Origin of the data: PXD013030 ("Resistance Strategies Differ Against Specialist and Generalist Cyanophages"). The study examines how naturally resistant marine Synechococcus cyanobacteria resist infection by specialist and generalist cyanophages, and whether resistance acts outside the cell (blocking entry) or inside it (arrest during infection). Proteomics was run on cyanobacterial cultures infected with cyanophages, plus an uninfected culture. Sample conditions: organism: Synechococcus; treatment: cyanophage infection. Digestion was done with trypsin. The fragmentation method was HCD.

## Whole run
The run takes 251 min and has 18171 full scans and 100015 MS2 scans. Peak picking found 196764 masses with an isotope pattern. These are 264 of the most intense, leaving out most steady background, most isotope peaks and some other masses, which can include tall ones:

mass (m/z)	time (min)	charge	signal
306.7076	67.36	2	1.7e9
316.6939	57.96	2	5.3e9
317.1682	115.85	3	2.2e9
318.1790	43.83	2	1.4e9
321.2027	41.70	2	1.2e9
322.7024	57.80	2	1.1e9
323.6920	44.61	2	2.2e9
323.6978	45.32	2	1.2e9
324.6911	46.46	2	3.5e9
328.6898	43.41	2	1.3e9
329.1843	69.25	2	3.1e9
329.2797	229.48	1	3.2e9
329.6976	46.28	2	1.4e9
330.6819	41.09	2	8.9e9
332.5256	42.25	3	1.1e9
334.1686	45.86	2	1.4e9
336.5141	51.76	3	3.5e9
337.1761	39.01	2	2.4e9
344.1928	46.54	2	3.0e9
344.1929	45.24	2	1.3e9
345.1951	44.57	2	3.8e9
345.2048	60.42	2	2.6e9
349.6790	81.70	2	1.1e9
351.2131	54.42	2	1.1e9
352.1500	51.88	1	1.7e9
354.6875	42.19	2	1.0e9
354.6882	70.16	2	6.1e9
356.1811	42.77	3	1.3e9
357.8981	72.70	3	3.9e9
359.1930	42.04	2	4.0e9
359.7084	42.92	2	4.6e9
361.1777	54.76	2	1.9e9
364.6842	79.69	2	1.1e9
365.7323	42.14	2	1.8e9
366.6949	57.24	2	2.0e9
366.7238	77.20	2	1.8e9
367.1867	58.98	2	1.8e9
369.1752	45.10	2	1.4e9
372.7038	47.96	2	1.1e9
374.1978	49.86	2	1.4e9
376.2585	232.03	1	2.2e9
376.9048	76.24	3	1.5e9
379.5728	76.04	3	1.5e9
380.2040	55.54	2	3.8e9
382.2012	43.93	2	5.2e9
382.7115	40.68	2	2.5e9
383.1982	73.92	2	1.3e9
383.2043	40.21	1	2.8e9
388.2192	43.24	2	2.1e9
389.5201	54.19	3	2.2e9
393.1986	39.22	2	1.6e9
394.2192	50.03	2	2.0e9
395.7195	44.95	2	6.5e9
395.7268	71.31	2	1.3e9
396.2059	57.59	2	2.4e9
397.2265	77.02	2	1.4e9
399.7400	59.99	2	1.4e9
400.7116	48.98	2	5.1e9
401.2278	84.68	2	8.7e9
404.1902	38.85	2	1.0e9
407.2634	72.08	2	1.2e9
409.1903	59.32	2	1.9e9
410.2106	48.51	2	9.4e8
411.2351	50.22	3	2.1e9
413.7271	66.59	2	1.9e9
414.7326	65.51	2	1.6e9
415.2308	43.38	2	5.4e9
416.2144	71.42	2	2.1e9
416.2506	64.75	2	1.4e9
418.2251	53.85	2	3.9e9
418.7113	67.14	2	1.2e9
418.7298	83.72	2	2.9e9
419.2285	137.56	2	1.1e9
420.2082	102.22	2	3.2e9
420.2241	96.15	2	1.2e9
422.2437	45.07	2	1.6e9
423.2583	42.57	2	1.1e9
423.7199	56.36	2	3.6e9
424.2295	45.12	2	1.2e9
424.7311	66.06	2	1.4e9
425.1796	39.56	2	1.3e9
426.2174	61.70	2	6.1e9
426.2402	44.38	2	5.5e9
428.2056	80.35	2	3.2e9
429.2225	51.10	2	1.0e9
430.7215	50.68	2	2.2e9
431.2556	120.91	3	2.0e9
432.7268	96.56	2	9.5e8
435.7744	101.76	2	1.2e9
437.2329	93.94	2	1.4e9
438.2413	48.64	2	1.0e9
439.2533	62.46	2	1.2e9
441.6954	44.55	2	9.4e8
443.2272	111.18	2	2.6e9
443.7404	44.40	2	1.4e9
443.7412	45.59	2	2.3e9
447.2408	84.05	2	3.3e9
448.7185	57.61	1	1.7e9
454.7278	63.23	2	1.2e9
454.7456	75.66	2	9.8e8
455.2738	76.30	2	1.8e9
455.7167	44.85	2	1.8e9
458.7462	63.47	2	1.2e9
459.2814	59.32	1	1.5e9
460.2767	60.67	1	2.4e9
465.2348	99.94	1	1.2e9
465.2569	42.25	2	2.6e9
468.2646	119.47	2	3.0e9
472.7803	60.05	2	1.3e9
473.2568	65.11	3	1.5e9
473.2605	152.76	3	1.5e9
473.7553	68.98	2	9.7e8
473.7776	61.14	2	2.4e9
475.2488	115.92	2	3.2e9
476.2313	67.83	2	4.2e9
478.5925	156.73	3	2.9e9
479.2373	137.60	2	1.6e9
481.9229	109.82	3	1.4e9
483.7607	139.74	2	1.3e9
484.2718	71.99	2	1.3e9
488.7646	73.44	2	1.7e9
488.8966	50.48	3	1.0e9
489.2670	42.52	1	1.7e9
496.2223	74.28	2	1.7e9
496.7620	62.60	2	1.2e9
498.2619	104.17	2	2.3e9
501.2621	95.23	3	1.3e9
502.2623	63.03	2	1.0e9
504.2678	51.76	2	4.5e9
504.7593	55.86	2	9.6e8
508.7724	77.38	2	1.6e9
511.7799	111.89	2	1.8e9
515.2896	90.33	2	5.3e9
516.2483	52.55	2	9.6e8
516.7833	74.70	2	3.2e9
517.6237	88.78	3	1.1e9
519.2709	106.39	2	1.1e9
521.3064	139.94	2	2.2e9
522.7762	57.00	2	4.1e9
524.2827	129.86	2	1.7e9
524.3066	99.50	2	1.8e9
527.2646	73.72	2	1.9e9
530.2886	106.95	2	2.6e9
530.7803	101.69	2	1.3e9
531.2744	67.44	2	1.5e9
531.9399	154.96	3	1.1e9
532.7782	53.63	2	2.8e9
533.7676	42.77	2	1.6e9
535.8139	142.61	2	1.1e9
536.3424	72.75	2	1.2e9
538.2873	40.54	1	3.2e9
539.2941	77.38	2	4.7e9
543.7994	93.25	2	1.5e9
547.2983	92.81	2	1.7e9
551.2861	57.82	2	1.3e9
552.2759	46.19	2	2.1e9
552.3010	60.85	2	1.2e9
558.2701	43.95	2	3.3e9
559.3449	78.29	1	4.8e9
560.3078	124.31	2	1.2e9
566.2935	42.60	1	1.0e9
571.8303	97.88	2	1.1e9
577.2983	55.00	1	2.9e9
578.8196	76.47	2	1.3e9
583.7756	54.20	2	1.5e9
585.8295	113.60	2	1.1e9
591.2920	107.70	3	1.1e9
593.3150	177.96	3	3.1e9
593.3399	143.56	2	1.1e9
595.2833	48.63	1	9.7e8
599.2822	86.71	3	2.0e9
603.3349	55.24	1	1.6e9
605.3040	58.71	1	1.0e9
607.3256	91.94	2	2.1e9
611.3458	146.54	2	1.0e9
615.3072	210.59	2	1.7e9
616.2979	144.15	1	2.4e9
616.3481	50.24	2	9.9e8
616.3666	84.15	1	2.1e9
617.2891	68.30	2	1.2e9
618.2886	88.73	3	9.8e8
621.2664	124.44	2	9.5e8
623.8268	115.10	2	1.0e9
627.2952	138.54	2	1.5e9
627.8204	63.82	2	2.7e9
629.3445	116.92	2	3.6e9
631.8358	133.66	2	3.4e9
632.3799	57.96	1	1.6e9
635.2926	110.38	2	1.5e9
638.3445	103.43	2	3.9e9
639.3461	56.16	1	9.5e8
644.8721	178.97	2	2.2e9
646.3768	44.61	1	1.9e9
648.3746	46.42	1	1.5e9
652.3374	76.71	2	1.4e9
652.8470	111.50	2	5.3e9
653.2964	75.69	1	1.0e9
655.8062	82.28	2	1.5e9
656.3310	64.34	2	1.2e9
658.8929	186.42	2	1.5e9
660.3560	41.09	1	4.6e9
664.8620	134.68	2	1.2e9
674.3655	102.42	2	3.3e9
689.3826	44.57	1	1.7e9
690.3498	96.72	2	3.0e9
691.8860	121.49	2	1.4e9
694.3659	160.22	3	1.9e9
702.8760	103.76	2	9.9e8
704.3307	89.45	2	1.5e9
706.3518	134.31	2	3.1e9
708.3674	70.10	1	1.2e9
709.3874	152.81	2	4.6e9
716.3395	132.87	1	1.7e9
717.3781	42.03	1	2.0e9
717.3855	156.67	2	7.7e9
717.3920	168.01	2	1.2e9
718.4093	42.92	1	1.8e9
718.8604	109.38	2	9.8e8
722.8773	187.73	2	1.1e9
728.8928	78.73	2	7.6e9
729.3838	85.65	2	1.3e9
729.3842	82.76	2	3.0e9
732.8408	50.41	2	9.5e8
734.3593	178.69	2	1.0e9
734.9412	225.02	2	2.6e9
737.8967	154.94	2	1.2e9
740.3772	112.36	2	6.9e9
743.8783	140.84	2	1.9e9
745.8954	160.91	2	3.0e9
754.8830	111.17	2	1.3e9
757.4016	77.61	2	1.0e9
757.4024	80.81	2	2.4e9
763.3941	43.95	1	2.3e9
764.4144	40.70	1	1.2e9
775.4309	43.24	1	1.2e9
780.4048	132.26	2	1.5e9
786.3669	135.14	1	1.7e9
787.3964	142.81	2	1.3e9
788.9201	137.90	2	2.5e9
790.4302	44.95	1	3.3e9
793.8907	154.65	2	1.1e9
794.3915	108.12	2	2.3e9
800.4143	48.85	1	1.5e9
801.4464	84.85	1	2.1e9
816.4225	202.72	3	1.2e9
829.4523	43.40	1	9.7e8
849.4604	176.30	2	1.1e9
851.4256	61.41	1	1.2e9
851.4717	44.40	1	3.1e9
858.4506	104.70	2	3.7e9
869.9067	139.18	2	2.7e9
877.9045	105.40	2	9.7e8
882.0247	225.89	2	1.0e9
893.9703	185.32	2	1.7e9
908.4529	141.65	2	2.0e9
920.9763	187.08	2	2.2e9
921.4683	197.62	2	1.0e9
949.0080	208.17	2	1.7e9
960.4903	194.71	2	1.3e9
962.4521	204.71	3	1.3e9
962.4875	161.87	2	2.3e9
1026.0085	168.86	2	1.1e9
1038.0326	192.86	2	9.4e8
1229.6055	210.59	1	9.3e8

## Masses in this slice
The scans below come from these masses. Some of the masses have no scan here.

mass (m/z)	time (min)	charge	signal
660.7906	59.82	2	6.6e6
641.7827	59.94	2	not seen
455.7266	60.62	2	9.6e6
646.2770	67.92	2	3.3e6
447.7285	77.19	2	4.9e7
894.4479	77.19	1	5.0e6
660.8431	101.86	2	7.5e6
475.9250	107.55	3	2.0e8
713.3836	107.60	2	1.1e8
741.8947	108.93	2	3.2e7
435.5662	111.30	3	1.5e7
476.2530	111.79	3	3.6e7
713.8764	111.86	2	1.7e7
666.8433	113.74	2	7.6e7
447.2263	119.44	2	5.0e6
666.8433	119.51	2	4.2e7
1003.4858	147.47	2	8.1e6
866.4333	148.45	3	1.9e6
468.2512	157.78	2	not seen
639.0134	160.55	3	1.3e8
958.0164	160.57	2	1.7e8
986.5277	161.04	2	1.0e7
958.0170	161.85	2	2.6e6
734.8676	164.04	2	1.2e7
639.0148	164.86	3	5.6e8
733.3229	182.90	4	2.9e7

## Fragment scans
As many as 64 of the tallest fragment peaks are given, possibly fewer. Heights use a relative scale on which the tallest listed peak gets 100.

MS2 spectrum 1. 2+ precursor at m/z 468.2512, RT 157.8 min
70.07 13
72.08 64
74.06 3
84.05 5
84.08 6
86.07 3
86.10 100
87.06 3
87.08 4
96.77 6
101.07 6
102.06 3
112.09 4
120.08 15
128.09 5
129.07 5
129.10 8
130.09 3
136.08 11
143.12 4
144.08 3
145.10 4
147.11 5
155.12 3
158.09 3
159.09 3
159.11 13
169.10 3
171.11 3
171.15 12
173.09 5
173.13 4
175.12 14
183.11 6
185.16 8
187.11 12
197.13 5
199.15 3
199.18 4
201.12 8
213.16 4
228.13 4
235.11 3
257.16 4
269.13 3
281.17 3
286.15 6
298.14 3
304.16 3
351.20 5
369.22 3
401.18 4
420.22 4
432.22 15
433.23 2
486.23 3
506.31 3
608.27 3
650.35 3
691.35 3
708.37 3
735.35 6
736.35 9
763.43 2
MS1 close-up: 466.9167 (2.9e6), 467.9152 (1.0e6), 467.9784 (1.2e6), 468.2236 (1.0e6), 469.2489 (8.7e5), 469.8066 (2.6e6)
Fragment assignments: [(175.12, "y1 +R"), (708.37, "y6"), (228.13, "b2 +QV"), (432.22, "b4 +FG"), (158.09, "y1-NH3"), (691.35, "y6-NH3"), (101.07, "a1"), (143.12, "internal GL-CO"), (171.11, "internal GL"), (72.08, "imm. V"), (84.05, "imm. E-H2O"), (86.10, "imm. L/I"), (102.06, "imm. E"), (112.09, "imm. R-NH3"), (120.08, "imm. F")]
Putative peptide: QVFGLESR 70%; or something else 30%

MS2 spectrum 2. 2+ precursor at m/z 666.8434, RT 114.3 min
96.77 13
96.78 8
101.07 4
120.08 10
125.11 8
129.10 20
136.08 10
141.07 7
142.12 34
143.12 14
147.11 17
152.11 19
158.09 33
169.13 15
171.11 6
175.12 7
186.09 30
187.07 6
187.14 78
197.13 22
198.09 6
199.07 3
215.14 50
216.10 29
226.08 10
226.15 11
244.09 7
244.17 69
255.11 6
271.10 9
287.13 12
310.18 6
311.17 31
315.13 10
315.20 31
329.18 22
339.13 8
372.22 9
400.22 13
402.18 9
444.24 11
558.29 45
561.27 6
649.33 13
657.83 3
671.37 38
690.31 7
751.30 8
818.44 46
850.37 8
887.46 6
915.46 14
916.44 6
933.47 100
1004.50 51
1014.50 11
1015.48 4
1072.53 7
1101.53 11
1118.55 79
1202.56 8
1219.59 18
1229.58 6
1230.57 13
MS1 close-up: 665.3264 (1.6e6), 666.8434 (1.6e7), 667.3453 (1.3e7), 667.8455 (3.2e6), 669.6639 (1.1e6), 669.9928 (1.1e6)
Fragment assignments: [(147.11, "y1 +K"), (244.17, "y2 +P"), (315.20, "y3 +A"), (444.24, "y4 +E"), (558.29, "y5 +N"), (671.37, "y6 +I"), (818.44, "y7 +F"), (933.47, "y8 +S[Formyl]"), (1004.50, "y9 +A"), (1118.55, "y10 +N"), (1219.59, "y11 +T"), (215.14, "b2 +LT"), (329.18, "b3 +N"), (400.22, "b4 +A"), (129.10, "y1-H2O"), (226.15, "y2-H2O"), (915.46, "y8-H2O"), (916.44, "y8-NH3"), (1101.53, "y10-NH3"), (1202.56, "y11-NH3"), (197.13, "b2-H2O"), (311.17, "b3-H2O"), (187.14, "a2"), (372.22, "a4"), (657.83, "parent-H2O++"), (158.09, "internal NA-CO"), (186.09, "internal NA"), (187.07, "internal AS[Formyl]"), (198.09, "internal TN-H2O"), (216.10, "internal TN"), (226.08, "internal NE-H2O"), (244.09, "internal NE"), (287.13, "internal TNA"), (315.13, "internal NEA"), (120.08, "imm. F")]
Putative peptide: LTNAS[Formyl]FINEAPK 90%

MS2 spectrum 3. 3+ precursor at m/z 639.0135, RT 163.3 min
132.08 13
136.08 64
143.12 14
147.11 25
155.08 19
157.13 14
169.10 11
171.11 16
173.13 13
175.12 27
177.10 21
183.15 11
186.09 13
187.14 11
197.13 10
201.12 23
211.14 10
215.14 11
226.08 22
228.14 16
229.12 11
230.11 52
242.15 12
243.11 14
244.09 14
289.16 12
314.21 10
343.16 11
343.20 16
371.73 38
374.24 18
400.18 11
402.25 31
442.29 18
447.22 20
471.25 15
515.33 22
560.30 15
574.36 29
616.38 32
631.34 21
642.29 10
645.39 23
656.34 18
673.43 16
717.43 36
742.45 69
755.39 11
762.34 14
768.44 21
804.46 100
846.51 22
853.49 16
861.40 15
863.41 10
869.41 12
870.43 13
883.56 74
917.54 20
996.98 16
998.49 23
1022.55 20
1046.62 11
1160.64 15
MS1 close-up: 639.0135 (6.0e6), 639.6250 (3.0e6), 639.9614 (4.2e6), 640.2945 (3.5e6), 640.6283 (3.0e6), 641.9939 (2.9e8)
Fragment assignments: [(175.12, "y1 +R"), (289.16, "y2 +N"), (402.25, "y3 +I"), (515.33, "y4 +I"), (616.38, "y5 +T"), (717.43, "y6 +T"), (804.46, "y7 +S"), (917.54, "y8 +L"), (230.11, "b2 +TQ"), (343.20, "b3 +L"), (471.25, "b4 +Q"), (656.34, "b6 +GQ"), (755.39, "b7 +V"), (870.43, "b8 +D"), (998.49, "b9 +Q"), (343.16, "internal QVD"), (400.18, "internal GQVD")]
Putative peptide: TQLQGQVDQLSTTIINR 99%
Further peaks fit a co-eluting peptide: NQGGLGDINYPLVADLKK (3+, m/z 639.01): y1 147.11, b2 243.11, y5 574.36, b7 642.29, y6 673.43, b9 869.41, y8 883.56, y9 1046.62

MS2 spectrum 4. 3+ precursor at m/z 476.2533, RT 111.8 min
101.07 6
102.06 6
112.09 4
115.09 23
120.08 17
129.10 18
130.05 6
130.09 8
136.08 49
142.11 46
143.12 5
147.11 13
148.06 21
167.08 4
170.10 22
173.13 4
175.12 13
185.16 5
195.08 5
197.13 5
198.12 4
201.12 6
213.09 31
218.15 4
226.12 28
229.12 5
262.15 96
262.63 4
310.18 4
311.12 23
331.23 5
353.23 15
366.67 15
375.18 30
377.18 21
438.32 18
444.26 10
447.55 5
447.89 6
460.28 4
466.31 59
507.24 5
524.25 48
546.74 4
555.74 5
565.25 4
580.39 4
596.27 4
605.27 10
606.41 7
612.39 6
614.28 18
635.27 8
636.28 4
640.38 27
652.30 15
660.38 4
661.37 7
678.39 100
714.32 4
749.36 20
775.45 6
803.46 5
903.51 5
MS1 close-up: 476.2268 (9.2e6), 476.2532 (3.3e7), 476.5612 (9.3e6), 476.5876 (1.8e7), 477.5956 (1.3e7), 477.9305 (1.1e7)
Fragment assignments: [(175.12, "y1 +R"), (262.15, "y2 +S"), (377.18, "y3 +N[Deamidated]"), (524.25, "y4 +F"), (262.63, "y4++"), (652.30, "y5 +Q"), (749.36, "y6 +P"), (375.18, "y6++"), (353.23, "b3 +RPV"), (466.31, "b4 +L"), (678.39, "b6 +PD"), (775.45, "b7 +P"), (903.51, "b8 +Q"), (366.67, "y6-NH3++"), (660.38, "b6-H2O"), (438.32, "a4"), (197.13, "internal PV"), (198.12, "internal PQ-CO"), (213.09, "internal PD"), (226.12, "internal PQ"), (101.07, "imm. Q"), (112.09, "imm. R-NH3"), (120.08, "imm. F")]
Putative peptide: RPVLPDPQFN[Deamidated]SR 99%

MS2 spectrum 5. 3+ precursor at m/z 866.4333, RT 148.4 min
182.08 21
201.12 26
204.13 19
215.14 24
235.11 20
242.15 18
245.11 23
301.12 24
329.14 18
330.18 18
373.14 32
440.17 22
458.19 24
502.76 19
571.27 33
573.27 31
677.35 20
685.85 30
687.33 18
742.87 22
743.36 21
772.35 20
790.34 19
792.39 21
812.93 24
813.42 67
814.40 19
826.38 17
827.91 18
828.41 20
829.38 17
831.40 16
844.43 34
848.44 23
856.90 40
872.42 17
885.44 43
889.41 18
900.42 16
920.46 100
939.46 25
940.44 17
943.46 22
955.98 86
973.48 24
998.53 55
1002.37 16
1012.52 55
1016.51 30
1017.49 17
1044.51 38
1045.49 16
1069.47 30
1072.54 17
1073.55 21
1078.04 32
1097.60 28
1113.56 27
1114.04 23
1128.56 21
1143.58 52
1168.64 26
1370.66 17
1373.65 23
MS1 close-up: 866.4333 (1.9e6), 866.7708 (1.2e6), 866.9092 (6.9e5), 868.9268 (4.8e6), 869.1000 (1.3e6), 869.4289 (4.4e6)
Fragment assignments: [(1370.66, "y12"), (685.85, "y12++"), (742.87, "y13++ +N"), (792.39, "y14++ +V"), (827.91, "y15++ +A"), (920.46, "y17++ +GQ"), (955.98, "y18++ +A"), (1012.52, "y19++ +L"), (1078.04, "y20++ +M"), (1113.56, "y21++ +A"), (573.27, "b6"), (998.53, "y9-H2O"), (242.15, "internal LAG"), (828.41, "y15++ M+1")]
Putative peptide: AALDAMLAGQAVNPEQRPSVGC[Carbamidomethyl]NVK at M+1 45%; or something else 55%

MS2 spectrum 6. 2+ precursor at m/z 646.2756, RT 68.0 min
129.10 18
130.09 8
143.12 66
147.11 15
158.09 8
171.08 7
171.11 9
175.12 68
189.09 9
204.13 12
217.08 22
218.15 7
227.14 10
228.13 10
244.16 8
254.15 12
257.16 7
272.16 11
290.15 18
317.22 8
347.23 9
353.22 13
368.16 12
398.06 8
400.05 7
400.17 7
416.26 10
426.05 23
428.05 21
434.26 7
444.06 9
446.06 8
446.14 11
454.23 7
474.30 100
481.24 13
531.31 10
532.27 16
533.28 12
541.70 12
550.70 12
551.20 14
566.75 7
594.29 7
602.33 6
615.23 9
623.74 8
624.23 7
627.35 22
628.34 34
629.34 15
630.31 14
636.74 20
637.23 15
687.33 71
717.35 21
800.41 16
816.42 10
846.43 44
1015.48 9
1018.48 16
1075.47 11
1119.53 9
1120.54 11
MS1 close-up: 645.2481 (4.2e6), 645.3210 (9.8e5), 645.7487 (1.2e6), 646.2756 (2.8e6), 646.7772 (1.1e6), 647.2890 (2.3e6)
Fragment assignments: [(147.11, "y1 +K"), (218.15, "y2 +A"), (630.31, "y6"), (687.33, "y7 +G"), (800.41, "y8 +I"), (1075.47, "y10 +S[Formyl]C[Carbamidomethyl]"), (217.08, "b2 +TD"), (129.10, "y1-H2O"), (130.09, "y1-NH3"), (189.09, "a2")]
Putative peptide: TDS[Formyl]C[Carbamidomethyl]IGPDAEAK 90%

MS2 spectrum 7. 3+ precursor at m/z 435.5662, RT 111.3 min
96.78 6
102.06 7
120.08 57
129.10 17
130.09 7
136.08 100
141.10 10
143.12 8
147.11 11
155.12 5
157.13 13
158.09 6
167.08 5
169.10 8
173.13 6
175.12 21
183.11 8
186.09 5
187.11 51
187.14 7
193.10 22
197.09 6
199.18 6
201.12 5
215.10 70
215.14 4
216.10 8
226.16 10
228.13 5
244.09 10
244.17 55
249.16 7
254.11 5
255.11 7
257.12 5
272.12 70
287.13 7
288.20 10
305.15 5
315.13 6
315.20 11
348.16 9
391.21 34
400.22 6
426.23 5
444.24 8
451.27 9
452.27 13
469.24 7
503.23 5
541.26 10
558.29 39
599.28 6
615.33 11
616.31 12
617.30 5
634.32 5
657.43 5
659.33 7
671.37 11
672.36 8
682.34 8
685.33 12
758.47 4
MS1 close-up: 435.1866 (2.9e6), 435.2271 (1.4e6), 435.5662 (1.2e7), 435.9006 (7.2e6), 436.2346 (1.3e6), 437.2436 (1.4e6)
Relative to scan 2, this peptide measures about 28.00 Da lighter. The peaks in common include that scan's b2, b4, y1, y2, y3, y4, y5 and y6.
Fragment assignments: [(147.11, "y1 +K"), (244.17, "y2 +P"), (315.20, "y3 +A"), (444.24, "y4 +E"), (558.29, "y5 +N"), (671.37, "y6 +I"), (215.14, "b2 +LT"), (400.22, "b4 +NA"), (634.32, "b6 +SF"), (129.10, "y1-H2O"), (130.09, "y1-NH3"), (226.16, "y2-H2O"), (541.26, "y5-NH3"), (469.24, "b5-H2O"), (616.31, "b6-H2O"), (187.14, "a2"), (287.13, "internal TNA"), (315.13, "internal NEA"), (102.06, "imm. E"), (120.08, "imm. F")]
Putative peptide: LTNASFINEAPK 99%

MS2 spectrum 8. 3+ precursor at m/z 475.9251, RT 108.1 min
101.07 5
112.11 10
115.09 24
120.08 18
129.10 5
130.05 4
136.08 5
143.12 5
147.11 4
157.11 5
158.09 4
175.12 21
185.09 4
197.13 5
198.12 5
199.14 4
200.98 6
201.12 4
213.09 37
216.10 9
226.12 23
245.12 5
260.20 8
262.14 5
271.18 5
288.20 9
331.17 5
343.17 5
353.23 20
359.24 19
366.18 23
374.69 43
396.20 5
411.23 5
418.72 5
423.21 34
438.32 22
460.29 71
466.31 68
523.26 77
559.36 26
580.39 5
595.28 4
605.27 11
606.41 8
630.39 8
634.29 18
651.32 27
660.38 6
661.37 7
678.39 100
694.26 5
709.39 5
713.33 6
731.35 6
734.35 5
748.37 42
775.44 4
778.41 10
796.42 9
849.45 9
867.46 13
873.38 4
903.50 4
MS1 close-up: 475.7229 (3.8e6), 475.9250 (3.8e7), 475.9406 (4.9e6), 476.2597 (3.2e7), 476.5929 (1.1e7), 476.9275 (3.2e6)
Against scan 4, the neutral mass is about 0.98 Da lighter. The peaks in common include scan 4's b3, b4, b6, b7, b8 and y1. Moved by the same mass, divided by the ion's charge: scan 4's y4 to 523.26, y5 to 651.32, y6 to 748.37, y6++ to 374.69.
Fragment assignments: [(175.12, "y1 +R"), (523.26, "y4 +FNS"), (651.32, "y5 +Q"), (748.37, "y6 +P"), (374.69, "y6++"), (353.23, "b3 +RPV"), (466.31, "b4 +L"), (678.39, "b6 +PD"), (775.44, "b7 +P"), (903.50, "b8 +Q"), (157.11, "y1-H2O"), (158.09, "y1-NH3"), (245.12, "y2-NH3"), (634.29, "y5-NH3"), (731.35, "y6-NH3"), (366.18, "y6-NH3++"), (660.38, "b6-H2O"), (661.37, "b6-NH3"), (438.32, "a4"), (185.09, "internal PD-CO"), (197.13, "internal PV"), (198.12, "internal PQ-CO"), (213.09, "internal PD"), (226.12, "internal PQ"), (101.07, "imm. Q"), (120.08, "imm. F")]
Putative peptide: RPVLPDPQFNSR 99%

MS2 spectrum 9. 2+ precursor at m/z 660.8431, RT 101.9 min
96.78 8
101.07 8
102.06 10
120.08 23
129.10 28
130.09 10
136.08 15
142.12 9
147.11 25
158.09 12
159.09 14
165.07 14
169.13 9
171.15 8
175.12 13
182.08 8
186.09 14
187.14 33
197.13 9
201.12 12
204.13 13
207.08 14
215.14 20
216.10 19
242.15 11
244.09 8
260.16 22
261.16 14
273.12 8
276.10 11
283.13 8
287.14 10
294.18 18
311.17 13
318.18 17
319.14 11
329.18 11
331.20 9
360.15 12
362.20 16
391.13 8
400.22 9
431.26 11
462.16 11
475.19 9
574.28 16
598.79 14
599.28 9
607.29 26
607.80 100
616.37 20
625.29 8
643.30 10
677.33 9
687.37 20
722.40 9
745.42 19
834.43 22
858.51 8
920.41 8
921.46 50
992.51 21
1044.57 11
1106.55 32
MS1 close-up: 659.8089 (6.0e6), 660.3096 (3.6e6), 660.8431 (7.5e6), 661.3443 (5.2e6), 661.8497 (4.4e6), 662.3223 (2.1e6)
Against scan 7, this peptide measures about 15.99 Da heavier. Shared peaks include scan 7's b2, b4 and y1. Moved by the same mass: scan 7's y2 to 260.16, y3 to 331.20, y5 to 574.28, y6 to 687.37.
Fragment assignments: [(147.11, "y1 +K"), (260.16, "y2 +P[Oxidation]"), (331.20, "y3 +A"), (574.28, "y5 +NE"), (687.37, "y6 +I"), (834.43, "y7 +F"), (921.46, "y8 +S"), (992.51, "y9 +A"), (1106.55, "y10 +N"), (215.14, "b2 +LT"), (329.18, "b3 +N"), (400.22, "b4 +A"), (129.10, "y1-H2O"), (130.09, "y1-NH3"), (242.15, "y2-H2O"), (197.13, "b2-H2O"), (311.17, "b3-H2O"), (187.14, "a2"), (273.12, "internal NAS"), (287.14, "internal TNA"), (102.06, "imm. E"), (120.08, "imm. F")]
Putative peptide: LTNASFINEAP[Oxidation]K 90%

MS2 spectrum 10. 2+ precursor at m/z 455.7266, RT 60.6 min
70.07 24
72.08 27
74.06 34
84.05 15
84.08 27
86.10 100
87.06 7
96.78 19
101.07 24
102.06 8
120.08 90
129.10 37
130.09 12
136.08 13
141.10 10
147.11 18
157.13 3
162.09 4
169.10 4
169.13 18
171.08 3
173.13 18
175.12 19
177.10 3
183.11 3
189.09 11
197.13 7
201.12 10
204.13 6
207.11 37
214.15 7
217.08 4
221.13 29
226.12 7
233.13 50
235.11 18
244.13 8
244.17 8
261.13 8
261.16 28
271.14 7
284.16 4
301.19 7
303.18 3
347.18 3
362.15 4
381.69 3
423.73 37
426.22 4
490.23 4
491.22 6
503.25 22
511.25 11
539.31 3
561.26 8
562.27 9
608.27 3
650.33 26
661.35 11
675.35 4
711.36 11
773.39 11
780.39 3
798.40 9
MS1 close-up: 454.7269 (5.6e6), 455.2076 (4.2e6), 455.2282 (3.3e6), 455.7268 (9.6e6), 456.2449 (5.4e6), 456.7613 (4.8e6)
Fragment assignments: [(147.11, "y1 +K"), (261.16, "y2 +N"), (503.25, "y4 +NQ"), (650.33, "y5 +F"), (261.13, "b2 +M[Oxidation]L"), (129.10, "y1-H2O"), (130.09, "y1-NH3"), (244.13, "y2-NH3"), (197.13, "b2-CH4SO"), (233.13, "a2"), (423.73, "parent-CH4SO++"), (84.05, "imm. Q-NH3"), (84.08, "imm. K-NH3"), (86.10, "imm. L/I"), (87.06, "imm. N"), (101.07, "imm. Q"), (120.08, "imm. F")]
Putative peptide: M[Oxidation]LFNQNK 95%

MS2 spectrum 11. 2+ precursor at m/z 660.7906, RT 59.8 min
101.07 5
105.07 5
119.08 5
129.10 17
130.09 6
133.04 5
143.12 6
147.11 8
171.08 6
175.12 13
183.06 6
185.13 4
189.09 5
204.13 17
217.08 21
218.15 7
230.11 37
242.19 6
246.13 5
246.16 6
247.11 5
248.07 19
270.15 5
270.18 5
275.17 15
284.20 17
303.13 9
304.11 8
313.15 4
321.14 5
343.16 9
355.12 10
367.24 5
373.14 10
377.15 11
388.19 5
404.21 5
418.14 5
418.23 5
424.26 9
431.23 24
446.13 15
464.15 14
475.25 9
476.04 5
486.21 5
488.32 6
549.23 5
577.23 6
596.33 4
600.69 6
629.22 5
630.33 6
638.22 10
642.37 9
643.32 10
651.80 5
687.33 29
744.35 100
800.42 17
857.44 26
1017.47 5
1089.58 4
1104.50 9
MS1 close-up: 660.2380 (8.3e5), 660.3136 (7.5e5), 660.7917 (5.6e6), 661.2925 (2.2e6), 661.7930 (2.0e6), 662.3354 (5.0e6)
Against scan 6, this peptide measures about 29.03 Da heavier. Shared peaks include scan 6's b2, y1 and y2. Moved by the same mass: scan 6's y10 to 1104.50.
Fragment assignments: [(147.11, "y1 +K"), (218.15, "y2 +A"), (404.21, "y3 +E[Carbamidomethyl]"), (475.25, "y4 +A"), (687.33, "y6 +PD"), (744.35, "y7 +G"), (857.44, "y8 +I"), (1017.47, "y9 +C[Carbamidomethyl]"), (1104.50, "y10 +S"), (217.08, "b2 +TD"), (304.11, "b3 +S"), (464.15, "b4 +C[Carbamidomethyl]"), (577.23, "b5 +I"), (129.10, "y1-H2O"), (130.09, "y1-NH3"), (446.13, "b4-H2O"), (189.09, "a2"), (549.23, "a5"), (355.12, "internal DAE[Carbamidomethyl]-H2O"), (373.14, "internal DAE[Carbamidomethyl]"), (133.04, "imm. C(cam)")]
Putative peptide: TDSC[Carbamidomethyl]IGPDAE[Carbamidomethyl]AK 65%; or something else 35%

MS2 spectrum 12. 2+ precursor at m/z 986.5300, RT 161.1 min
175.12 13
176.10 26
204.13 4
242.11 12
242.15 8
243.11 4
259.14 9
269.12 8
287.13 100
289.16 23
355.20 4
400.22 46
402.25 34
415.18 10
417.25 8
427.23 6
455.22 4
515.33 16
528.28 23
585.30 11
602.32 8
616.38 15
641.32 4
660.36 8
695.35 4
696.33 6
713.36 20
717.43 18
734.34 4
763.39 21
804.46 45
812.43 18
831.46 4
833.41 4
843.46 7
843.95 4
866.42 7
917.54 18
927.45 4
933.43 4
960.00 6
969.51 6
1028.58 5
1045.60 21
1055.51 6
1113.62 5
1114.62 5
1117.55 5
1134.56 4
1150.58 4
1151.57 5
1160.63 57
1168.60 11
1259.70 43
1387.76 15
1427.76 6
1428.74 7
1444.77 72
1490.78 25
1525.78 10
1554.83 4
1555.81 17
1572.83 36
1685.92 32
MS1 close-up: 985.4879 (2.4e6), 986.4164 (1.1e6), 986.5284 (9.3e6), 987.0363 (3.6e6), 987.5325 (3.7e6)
Relative to scan 3, this peptide measures about 57.03 Da heavier. Recurring here: scan 3's y1, y2, y3, y4, y5, y6, y7 and y8. Moved by the same mass: that scan's b2 to 287.13, b3 to 400.22, b4 to 528.28, b6 to 713.36, b7 to 812.43.
Fragment assignments: [(175.12, "y1 +R"), (289.16, "y2 +N"), (402.25, "y3 +I"), (515.33, "y4 +I"), (616.38, "y5 +T"), (717.43, "y6 +T"), (804.46, "y7 +S"), (917.54, "y8 +L"), (1045.60, "y9 +Q"), (1160.63, "y10 +D"), (1259.70, "y11 +V"), (1387.76, "y12 +Q"), (1444.77, "y13 +G"), (1572.83, "y14 +Q"), (1685.92, "y15 +L"), (843.46, "y15++"), (287.13, "b2 +[Carbamidomethyl]-TQ"), (400.22, "b3 +L"), (528.28, "b4 +Q"), (585.30, "b5 +G"), (713.36, "b6 +Q"), (812.43, "b7 +V"), (927.45, "b8 +D"), (1055.51, "b9 +Q"), (1168.60, "b10 +L"), (1028.58, "y9-NH3"), (1554.83, "y14-H2O"), (1555.81, "y14-NH3"), (269.12, "b2-H2O"), (695.35, "b6-H2O"), (696.33, "b6-NH3"), (1150.58, "b10-H2O"), (1151.57, "b10-NH3"), (259.14, "a2"), (242.15, "internal QL"), (427.23, "internal QLQG")]
Putative peptide: [Carbamidomethyl]-TQLQGQVDQLSTTIINR 60%; or something else 40%

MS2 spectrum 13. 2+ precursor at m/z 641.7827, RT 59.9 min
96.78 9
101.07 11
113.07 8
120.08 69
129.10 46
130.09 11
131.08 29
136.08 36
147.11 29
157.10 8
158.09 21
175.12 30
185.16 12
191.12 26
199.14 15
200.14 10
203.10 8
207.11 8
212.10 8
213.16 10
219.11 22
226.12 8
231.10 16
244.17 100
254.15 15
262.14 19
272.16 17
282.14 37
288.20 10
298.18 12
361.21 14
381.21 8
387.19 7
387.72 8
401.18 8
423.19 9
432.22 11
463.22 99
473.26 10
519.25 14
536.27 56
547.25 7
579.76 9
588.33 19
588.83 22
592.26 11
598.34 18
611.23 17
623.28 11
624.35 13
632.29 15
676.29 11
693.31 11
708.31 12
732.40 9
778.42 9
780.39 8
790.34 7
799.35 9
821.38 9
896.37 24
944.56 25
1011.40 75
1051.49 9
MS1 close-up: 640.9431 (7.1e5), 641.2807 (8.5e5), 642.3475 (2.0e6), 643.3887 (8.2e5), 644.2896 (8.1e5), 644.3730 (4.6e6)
Fragment assignments: [(147.11, "y1 +K"), (432.22, "y4 +NGN"), (676.29, "y6 +ED"), (896.37, "y8 +GY"), (1011.40, "y9 +D"), (272.16, "b2 +[Carbamidomethyl]-TI"), (387.19, "b3 +D"), (129.10, "y1-H2O"), (130.09, "y1-NH3"), (254.15, "b2-H2O"), (131.08, "a1"), (244.17, "a2"), (136.08, "imm. Y")]
Putative peptide: [Carbamidomethyl]-TIDGYEDNGNK 60%; or something else 40%

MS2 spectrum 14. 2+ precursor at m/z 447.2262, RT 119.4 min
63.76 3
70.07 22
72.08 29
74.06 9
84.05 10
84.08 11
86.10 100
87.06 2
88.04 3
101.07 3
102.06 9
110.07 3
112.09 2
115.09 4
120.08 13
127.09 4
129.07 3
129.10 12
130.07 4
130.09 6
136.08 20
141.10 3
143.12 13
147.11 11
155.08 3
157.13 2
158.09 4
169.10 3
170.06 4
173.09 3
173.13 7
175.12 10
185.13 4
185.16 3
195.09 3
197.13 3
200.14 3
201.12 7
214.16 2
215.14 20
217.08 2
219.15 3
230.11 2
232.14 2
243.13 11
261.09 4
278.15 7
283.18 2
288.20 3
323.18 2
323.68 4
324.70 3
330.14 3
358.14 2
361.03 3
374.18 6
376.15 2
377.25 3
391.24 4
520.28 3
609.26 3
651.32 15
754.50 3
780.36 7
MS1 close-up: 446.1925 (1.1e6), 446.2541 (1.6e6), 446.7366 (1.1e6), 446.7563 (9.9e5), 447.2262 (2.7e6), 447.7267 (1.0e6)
Fragment assignments: [(147.11, "y1 +K"), (278.15, "y2 +M"), (391.24, "y3 +L"), (520.28, "y4 +E"), (651.32, "y5 +M"), (780.36, "y6 +E"), (243.13, "b2 +LE"), (374.18, "b3 +M"), (129.10, "y1-H2O"), (130.09, "y1-NH3"), (215.14, "a2"), (84.05, "imm. E-H2O"), (84.08, "imm. K-NH3"), (86.10, "imm. L/I"), (102.06, "imm. E")]
Putative peptide: LEMELMK 99%

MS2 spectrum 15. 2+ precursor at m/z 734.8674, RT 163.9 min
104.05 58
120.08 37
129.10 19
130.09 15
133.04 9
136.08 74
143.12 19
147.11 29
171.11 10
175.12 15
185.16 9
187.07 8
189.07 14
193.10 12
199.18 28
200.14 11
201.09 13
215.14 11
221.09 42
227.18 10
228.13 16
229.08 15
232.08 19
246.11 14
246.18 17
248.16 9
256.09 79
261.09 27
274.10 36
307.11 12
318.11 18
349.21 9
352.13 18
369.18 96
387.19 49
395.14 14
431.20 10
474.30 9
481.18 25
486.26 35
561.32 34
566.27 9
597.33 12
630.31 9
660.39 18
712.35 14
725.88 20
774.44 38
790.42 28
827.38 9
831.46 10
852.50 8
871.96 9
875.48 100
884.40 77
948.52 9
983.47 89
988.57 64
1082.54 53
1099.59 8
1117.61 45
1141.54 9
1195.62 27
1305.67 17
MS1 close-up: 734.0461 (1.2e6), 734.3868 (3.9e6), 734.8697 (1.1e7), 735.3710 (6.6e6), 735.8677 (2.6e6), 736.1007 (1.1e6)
Fragment assignments: [(147.11, "y1 +K"), (246.18, "y2 +V"), (474.30, "y4 +DI"), (561.32, "y5 +S"), (660.39, "y6 +V"), (774.44, "y7 +N"), (875.48, "y8 +T"), (988.57, "y9 +L"), (1117.61, "y10 +E"), (1305.67, "y12 +GM"), (221.09, "b2 +YG"), (352.13, "b3 +M"), (481.18, "b4 +E"), (129.10, "y1-H2O"), (130.09, "y1-NH3"), (1099.59, "y10-H2O"), (193.10, "a2"), (318.11, "internal GME"), (431.20, "internal GMEL"), (104.05, "imm. M"), (136.08, "imm. Y")]
Putative peptide: YGMELTNVSDIVK 90%

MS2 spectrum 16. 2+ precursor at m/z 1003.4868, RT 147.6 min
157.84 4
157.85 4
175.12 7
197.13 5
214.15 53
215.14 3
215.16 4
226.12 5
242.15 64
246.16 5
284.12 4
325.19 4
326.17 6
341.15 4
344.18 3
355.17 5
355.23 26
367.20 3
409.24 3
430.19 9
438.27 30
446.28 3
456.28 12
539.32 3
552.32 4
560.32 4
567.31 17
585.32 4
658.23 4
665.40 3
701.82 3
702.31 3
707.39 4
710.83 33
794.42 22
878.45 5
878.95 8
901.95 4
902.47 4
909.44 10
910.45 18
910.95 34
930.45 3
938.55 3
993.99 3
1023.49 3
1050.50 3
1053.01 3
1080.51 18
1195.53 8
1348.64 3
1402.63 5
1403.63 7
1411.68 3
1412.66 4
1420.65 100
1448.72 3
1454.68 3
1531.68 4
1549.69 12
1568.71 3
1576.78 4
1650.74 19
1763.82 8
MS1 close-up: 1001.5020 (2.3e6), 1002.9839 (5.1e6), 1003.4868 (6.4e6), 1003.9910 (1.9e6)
Fragment assignments: [(430.19, "y5"), (1454.68, "y14"), (1568.71, "y15 +N"), (226.12, "b2 +[Carbamidomethyl]-AP"), (325.19, "b3 +V"), (438.27, "b4 +L"), (552.32, "b5 +N"), (665.40, "b6 +L"), (1448.72, "b13"), (1576.78, "b14 +Q"), (930.45, "b17++ +PAD"), (1195.53, "y12-H2O"), (1763.82, "y17-NH3")]
Putative peptide: [Carbamidomethyl]-APVLNLQTSGSHWQPADAG 40%; or something else 60%

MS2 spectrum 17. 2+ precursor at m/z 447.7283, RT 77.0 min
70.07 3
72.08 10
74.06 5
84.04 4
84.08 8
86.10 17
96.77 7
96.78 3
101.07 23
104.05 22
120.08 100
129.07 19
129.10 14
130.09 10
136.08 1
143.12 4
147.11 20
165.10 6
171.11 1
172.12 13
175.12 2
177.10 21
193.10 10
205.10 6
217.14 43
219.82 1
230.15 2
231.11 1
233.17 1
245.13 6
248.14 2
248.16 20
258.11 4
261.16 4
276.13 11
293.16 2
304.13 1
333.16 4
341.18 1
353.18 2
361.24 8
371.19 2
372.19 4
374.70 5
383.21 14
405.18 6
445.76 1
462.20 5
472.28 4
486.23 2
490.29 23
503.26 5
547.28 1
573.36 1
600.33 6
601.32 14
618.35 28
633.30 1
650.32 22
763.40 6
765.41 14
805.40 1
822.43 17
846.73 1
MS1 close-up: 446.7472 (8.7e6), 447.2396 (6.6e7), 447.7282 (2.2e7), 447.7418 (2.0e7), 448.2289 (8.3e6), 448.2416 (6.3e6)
Compared with scan 10, the neutral mass is about 16.00 Da lighter. Shared peaks include that scan's y1, y2, y4 and y5. Shifted by that mass: scan 10's b2 to 245.13.
Fragment assignments: [(147.11, "y1 +K"), (261.16, "y2 +N"), (503.26, "y4 +NQ"), (650.32, "y5 +F"), (763.40, "y6 +L"), (245.13, "b2 +ML"), (129.10, "y1-H2O"), (130.09, "y1-NH3"), (372.19, "y3-NH3"), (486.23, "y4-NH3"), (633.30, "y5-NH3"), (217.14, "a2"), (84.04, "imm. Q-NH3"), (84.08, "imm. K-NH3"), (86.10, "imm. L/I"), (101.07, "imm. Q"), (104.05, "imm. M"), (120.08, "imm. F")]
Putative peptide: MLFNQNK 98%

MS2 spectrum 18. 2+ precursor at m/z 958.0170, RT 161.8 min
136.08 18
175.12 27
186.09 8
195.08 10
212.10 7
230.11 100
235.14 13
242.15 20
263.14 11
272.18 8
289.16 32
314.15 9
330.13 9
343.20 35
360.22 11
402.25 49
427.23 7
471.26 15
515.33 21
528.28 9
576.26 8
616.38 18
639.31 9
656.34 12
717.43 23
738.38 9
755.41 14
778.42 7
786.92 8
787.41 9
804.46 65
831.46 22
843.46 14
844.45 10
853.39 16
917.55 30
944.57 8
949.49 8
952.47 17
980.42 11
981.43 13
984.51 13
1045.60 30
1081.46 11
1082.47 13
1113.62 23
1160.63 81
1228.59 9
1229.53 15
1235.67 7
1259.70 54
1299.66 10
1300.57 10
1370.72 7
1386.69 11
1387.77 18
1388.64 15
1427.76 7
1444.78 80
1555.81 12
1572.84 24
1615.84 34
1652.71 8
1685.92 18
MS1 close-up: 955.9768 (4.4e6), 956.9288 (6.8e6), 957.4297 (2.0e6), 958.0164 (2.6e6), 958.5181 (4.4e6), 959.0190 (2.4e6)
The same neutral mass as scan 3, in a different charge state. Shared peaks include scan 3's y1, y2, y3, y4, y5, y6, y7 and y8.
Fragment assignments: [(175.12, "y1 +R"), (289.16, "y2 +N"), (402.25, "y3 +I"), (515.33, "y4 +I"), (616.38, "y5 +T"), (717.43, "y6 +T"), (804.46, "y7 +S"), (917.55, "y8 +L"), (1045.60, "y9 +Q"), (1160.63, "y10 +D"), (1259.70, "y11 +V"), (1444.78, "y13 +GQ"), (1572.84, "y14 +Q"), (786.92, "y14++"), (1685.92, "y15 +L"), (843.46, "y15++"), (230.11, "b2 +TQ"), (343.20, "b3 +L"), (471.26, "b4 +Q"), (528.28, "b5 +G"), (656.34, "b6 +Q"), (755.41, "b7 +V"), (1299.66, "b12"), (1370.72, "y12-NH3"), (1427.76, "y13-NH3"), (1555.81, "y14-NH3"), (212.10, "b2-H2O"), (639.31, "b6-NH3"), (738.38, "b7-NH3"), (949.49, "parent-NH3++"), (186.09, "internal QG"), (242.15, "internal QL"), (314.15, "internal QGQ"), (427.23, "internal QLQG"), (787.41, "y14++ M+1")]
Putative peptide: TQLQGQVDQLSTTIINR 99%

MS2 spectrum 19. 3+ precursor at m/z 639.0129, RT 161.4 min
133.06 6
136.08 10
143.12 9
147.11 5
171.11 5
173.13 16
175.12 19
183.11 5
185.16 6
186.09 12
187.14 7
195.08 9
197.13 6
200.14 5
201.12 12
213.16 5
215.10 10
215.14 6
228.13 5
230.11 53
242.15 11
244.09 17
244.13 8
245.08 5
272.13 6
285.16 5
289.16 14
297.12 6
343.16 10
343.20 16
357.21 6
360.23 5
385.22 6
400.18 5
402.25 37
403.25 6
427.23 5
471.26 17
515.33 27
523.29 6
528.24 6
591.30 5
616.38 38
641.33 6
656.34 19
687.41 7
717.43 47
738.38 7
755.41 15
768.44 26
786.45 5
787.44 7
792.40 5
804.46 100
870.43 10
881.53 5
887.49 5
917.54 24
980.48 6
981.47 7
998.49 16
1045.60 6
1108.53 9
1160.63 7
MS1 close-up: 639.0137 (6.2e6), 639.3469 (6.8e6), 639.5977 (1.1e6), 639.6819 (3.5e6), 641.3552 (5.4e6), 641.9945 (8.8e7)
The same precursor as scan 3, but 2 min earlier. Recurring here: that scan's y1, y2, y3, y4, y5, y6, y7 and y8.
Fragment assignments: [(175.12, "y1 +R"), (289.16, "y2 +N"), (402.25, "y3 +I"), (515.33, "y4 +I"), (616.38, "y5 +T"), (717.43, "y6 +T"), (804.46, "y7 +S"), (917.54, "y8 +L"), (1045.60, "y9 +Q"), (1160.63, "y10 +D"), (230.11, "b2 +TQ"), (343.20, "b3 +L"), (471.26, "b4 +Q"), (656.34, "b6 +GQ"), (755.41, "b7 +V"), (870.43, "b8 +D"), (998.49, "b9 +Q"), (272.13, "y2-NH3"), (385.22, "y3-NH3"), (786.45, "y7-H2O"), (787.44, "y7-NH3"), (738.38, "b7-NH3"), (980.48, "b9-H2O"), (981.47, "b9-NH3"), (173.13, "internal LS-CO"), (183.11, "internal LS-H2O"), (186.09, "internal QG"), (187.14, "internal TI-CO"), (197.13, "internal TI-H2O"), (200.14, "internal QV-CO"), (201.12, "internal LS"), (215.10, "internal VD"), (215.14, "internal TI"), (228.13, "internal QV"), (242.15, "internal QL"), (244.09, "internal DQ"), (285.16, "internal GQV"), (343.16, "internal QVD"), (400.18, "internal GQVD"), (427.23, "internal QLQG")]
Putative peptide: TQLQGQVDQLSTTIINR 99%

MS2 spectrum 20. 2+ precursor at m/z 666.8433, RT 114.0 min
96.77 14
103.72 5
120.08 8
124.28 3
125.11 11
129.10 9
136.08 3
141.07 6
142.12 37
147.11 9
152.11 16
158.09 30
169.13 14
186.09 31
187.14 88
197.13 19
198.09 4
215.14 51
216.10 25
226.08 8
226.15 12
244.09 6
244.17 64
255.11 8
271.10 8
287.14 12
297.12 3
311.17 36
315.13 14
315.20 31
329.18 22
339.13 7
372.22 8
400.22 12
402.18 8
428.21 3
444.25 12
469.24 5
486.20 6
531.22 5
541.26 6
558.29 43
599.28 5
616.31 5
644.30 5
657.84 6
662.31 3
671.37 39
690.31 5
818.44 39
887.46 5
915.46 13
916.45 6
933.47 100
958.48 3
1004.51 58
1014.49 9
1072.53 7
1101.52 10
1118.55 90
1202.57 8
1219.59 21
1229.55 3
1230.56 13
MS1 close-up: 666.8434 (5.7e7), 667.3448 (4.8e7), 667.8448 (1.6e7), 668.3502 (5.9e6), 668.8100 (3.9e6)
The same precursor as scan 2 and at about the same time. Recurring here: scan 2's y4, y5, y6, y7, y8, y9, y10 and y11.
Fragment assignments: [(147.11, "y1 +K"), (244.17, "y2 +P"), (315.20, "y3 +A"), (444.25, "y4 +E"), (558.29, "y5 +N"), (671.37, "y6 +I"), (818.44, "y7 +F"), (933.47, "y8 +S[Formyl]"), (1004.51, "y9 +A"), (1118.55, "y10 +N"), (1219.59, "y11 +T"), (215.14, "b2 +LT"), (329.18, "b3 +N"), (400.22, "b4 +A"), (662.31, "b6 +S[Formyl]F"), (129.10, "y1-H2O"), (226.15, "y2-H2O"), (541.26, "y5-NH3"), (915.46, "y8-H2O"), (916.45, "y8-NH3"), (1101.52, "y10-NH3"), (1202.57, "y11-NH3"), (197.13, "b2-H2O"), (311.17, "b3-H2O"), (644.30, "b6-H2O"), (187.14, "a2"), (372.22, "a4"), (657.84, "parent-H2O++"), (158.09, "internal NA-CO"), (186.09, "internal NA"), (198.09, "internal TN-H2O"), (216.10, "internal TN"), (226.08, "internal NE-H2O"), (244.09, "internal NE"), (287.14, "internal TNA"), (297.12, "internal NEA-H2O"), (315.13, "internal NEA"), (428.21, "internal INEA"), (120.08, "imm. F")]
Putative peptide: LTNAS[Formyl]FINEAPK 90%

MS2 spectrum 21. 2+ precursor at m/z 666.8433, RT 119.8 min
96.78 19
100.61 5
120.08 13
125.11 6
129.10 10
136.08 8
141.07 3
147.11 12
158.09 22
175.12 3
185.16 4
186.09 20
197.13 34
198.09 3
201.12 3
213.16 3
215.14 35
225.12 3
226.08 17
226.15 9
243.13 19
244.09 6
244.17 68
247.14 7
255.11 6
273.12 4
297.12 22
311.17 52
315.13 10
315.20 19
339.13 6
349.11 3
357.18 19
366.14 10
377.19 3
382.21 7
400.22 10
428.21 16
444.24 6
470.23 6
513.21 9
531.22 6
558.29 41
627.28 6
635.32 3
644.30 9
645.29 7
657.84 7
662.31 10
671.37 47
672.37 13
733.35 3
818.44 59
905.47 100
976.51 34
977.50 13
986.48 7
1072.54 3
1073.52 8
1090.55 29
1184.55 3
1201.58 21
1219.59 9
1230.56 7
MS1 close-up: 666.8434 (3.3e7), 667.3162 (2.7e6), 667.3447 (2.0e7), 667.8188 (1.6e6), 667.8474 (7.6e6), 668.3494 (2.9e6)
The same precursor as scan 20, but 6 min later. A modification may sit on another residue here, which would move the fragments between the two sites. The peaks in common include that scan's y1, y2, y3, y4, y5, y6, y7 and y11.
Fragment assignments: [(147.11, "y1 +K"), (244.17, "y2 +P"), (315.20, "y3 +A"), (444.24, "y4 +E"), (558.29, "y5 +N"), (671.37, "y6 +I"), (818.44, "y7 +F"), (905.47, "y8 +S"), (976.51, "y9 +A"), (1090.55, "y10 +N"), (1219.59, "y11 +T[Formyl]"), (243.13, "b2 +LT[Formyl]"), (357.18, "b3 +N"), (428.21, "b4 +A"), (662.31, "b6 +SF"), (129.10, "y1-H2O"), (226.15, "y2-H2O"), (1072.54, "y10-H2O"), (1073.52, "y10-NH3"), (1201.58, "y11-H2O"), (225.12, "b2-H2O"), (644.30, "b6-H2O"), (645.29, "b6-NH3"), (215.14, "a2"), (400.22, "a4"), (657.84, "parent-H2O++"), (158.09, "internal NA-CO"), (186.09, "internal NA"), (226.08, "internal T[Formyl]N-H2O"), (244.09, "internal T[Formyl]N"), (255.11, "internal NAS-H2O"), (273.12, "internal NAS"), (297.12, "internal T[Formyl]NA-H2O"), (315.13, "internal T[Formyl]NA"), (120.08, "imm. F")]
Putative peptide: LT[Formyl]NASFINEAPK 85%; or [Formyl]-LTNASFINEAPK 5%
The doubt is over which residue is modified.

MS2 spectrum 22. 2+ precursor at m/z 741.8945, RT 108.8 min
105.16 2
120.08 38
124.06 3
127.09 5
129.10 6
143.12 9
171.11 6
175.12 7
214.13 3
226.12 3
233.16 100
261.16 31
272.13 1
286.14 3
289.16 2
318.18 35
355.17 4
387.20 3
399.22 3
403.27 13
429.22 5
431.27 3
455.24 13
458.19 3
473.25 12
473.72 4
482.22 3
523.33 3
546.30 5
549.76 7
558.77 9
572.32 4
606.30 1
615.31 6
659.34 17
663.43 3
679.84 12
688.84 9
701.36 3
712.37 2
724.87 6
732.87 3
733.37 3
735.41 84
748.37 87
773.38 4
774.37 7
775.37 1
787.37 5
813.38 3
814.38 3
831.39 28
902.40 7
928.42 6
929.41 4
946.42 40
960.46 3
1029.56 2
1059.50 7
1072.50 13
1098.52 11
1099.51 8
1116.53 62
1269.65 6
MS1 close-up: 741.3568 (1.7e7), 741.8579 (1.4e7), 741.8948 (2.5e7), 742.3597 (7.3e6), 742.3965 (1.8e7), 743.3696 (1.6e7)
Fragment assignments: no ion series assigned
Putative peptide: unassigned

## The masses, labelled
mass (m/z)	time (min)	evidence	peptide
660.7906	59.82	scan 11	TDSC[Carbamidomethyl]IGPDAE[Carbamidomethyl]AK (uncertain)
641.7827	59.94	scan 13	[Carbamidomethyl]-TIDGYEDNGNK (uncertain)
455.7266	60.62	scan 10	M[Oxidation]LFNQNK
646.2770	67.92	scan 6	TDS[Formyl]C[Carbamidomethyl]IGPDAEAK
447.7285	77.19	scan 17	MLFNQNK
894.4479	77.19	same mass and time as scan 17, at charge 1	MLFNQNK
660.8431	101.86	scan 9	LTNASFINEAP[Oxidation]K
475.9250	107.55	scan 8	RPVLPDPQFNSR
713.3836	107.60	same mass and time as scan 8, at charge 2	RPVLPDPQFNSR
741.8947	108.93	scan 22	not assigned
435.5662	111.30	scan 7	LTNASFINEAPK
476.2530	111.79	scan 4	RPVLPDPQFN[Deamidated]SR
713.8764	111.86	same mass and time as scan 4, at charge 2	RPVLPDPQFN[Deamidated]SR
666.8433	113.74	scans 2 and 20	LTNAS[Formyl]FINEAPK
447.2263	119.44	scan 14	LEMELMK
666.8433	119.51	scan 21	LT[Formyl]NASFINEAPK (site uncertain)
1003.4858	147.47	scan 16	[Carbamidomethyl]-APVLNLQTSGSHWQPADAG (only a guess)
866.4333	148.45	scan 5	AALDAMLAGQAVNPEQRPSVGC[Carbamidomethyl]NVK at M+1 (only a guess)
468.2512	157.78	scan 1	QVFGLESR (uncertain)
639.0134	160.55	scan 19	TQLQGQVDQLSTTIINR
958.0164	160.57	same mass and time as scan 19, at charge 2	TQLQGQVDQLSTTIINR
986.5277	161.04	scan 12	[Carbamidomethyl]-TQLQGQVDQLSTTIINR (uncertain)
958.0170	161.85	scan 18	TQLQGQVDQLSTTIINR
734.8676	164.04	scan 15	YGMELTNVSDIVK
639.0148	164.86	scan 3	TQLQGQVDQLSTTIINR
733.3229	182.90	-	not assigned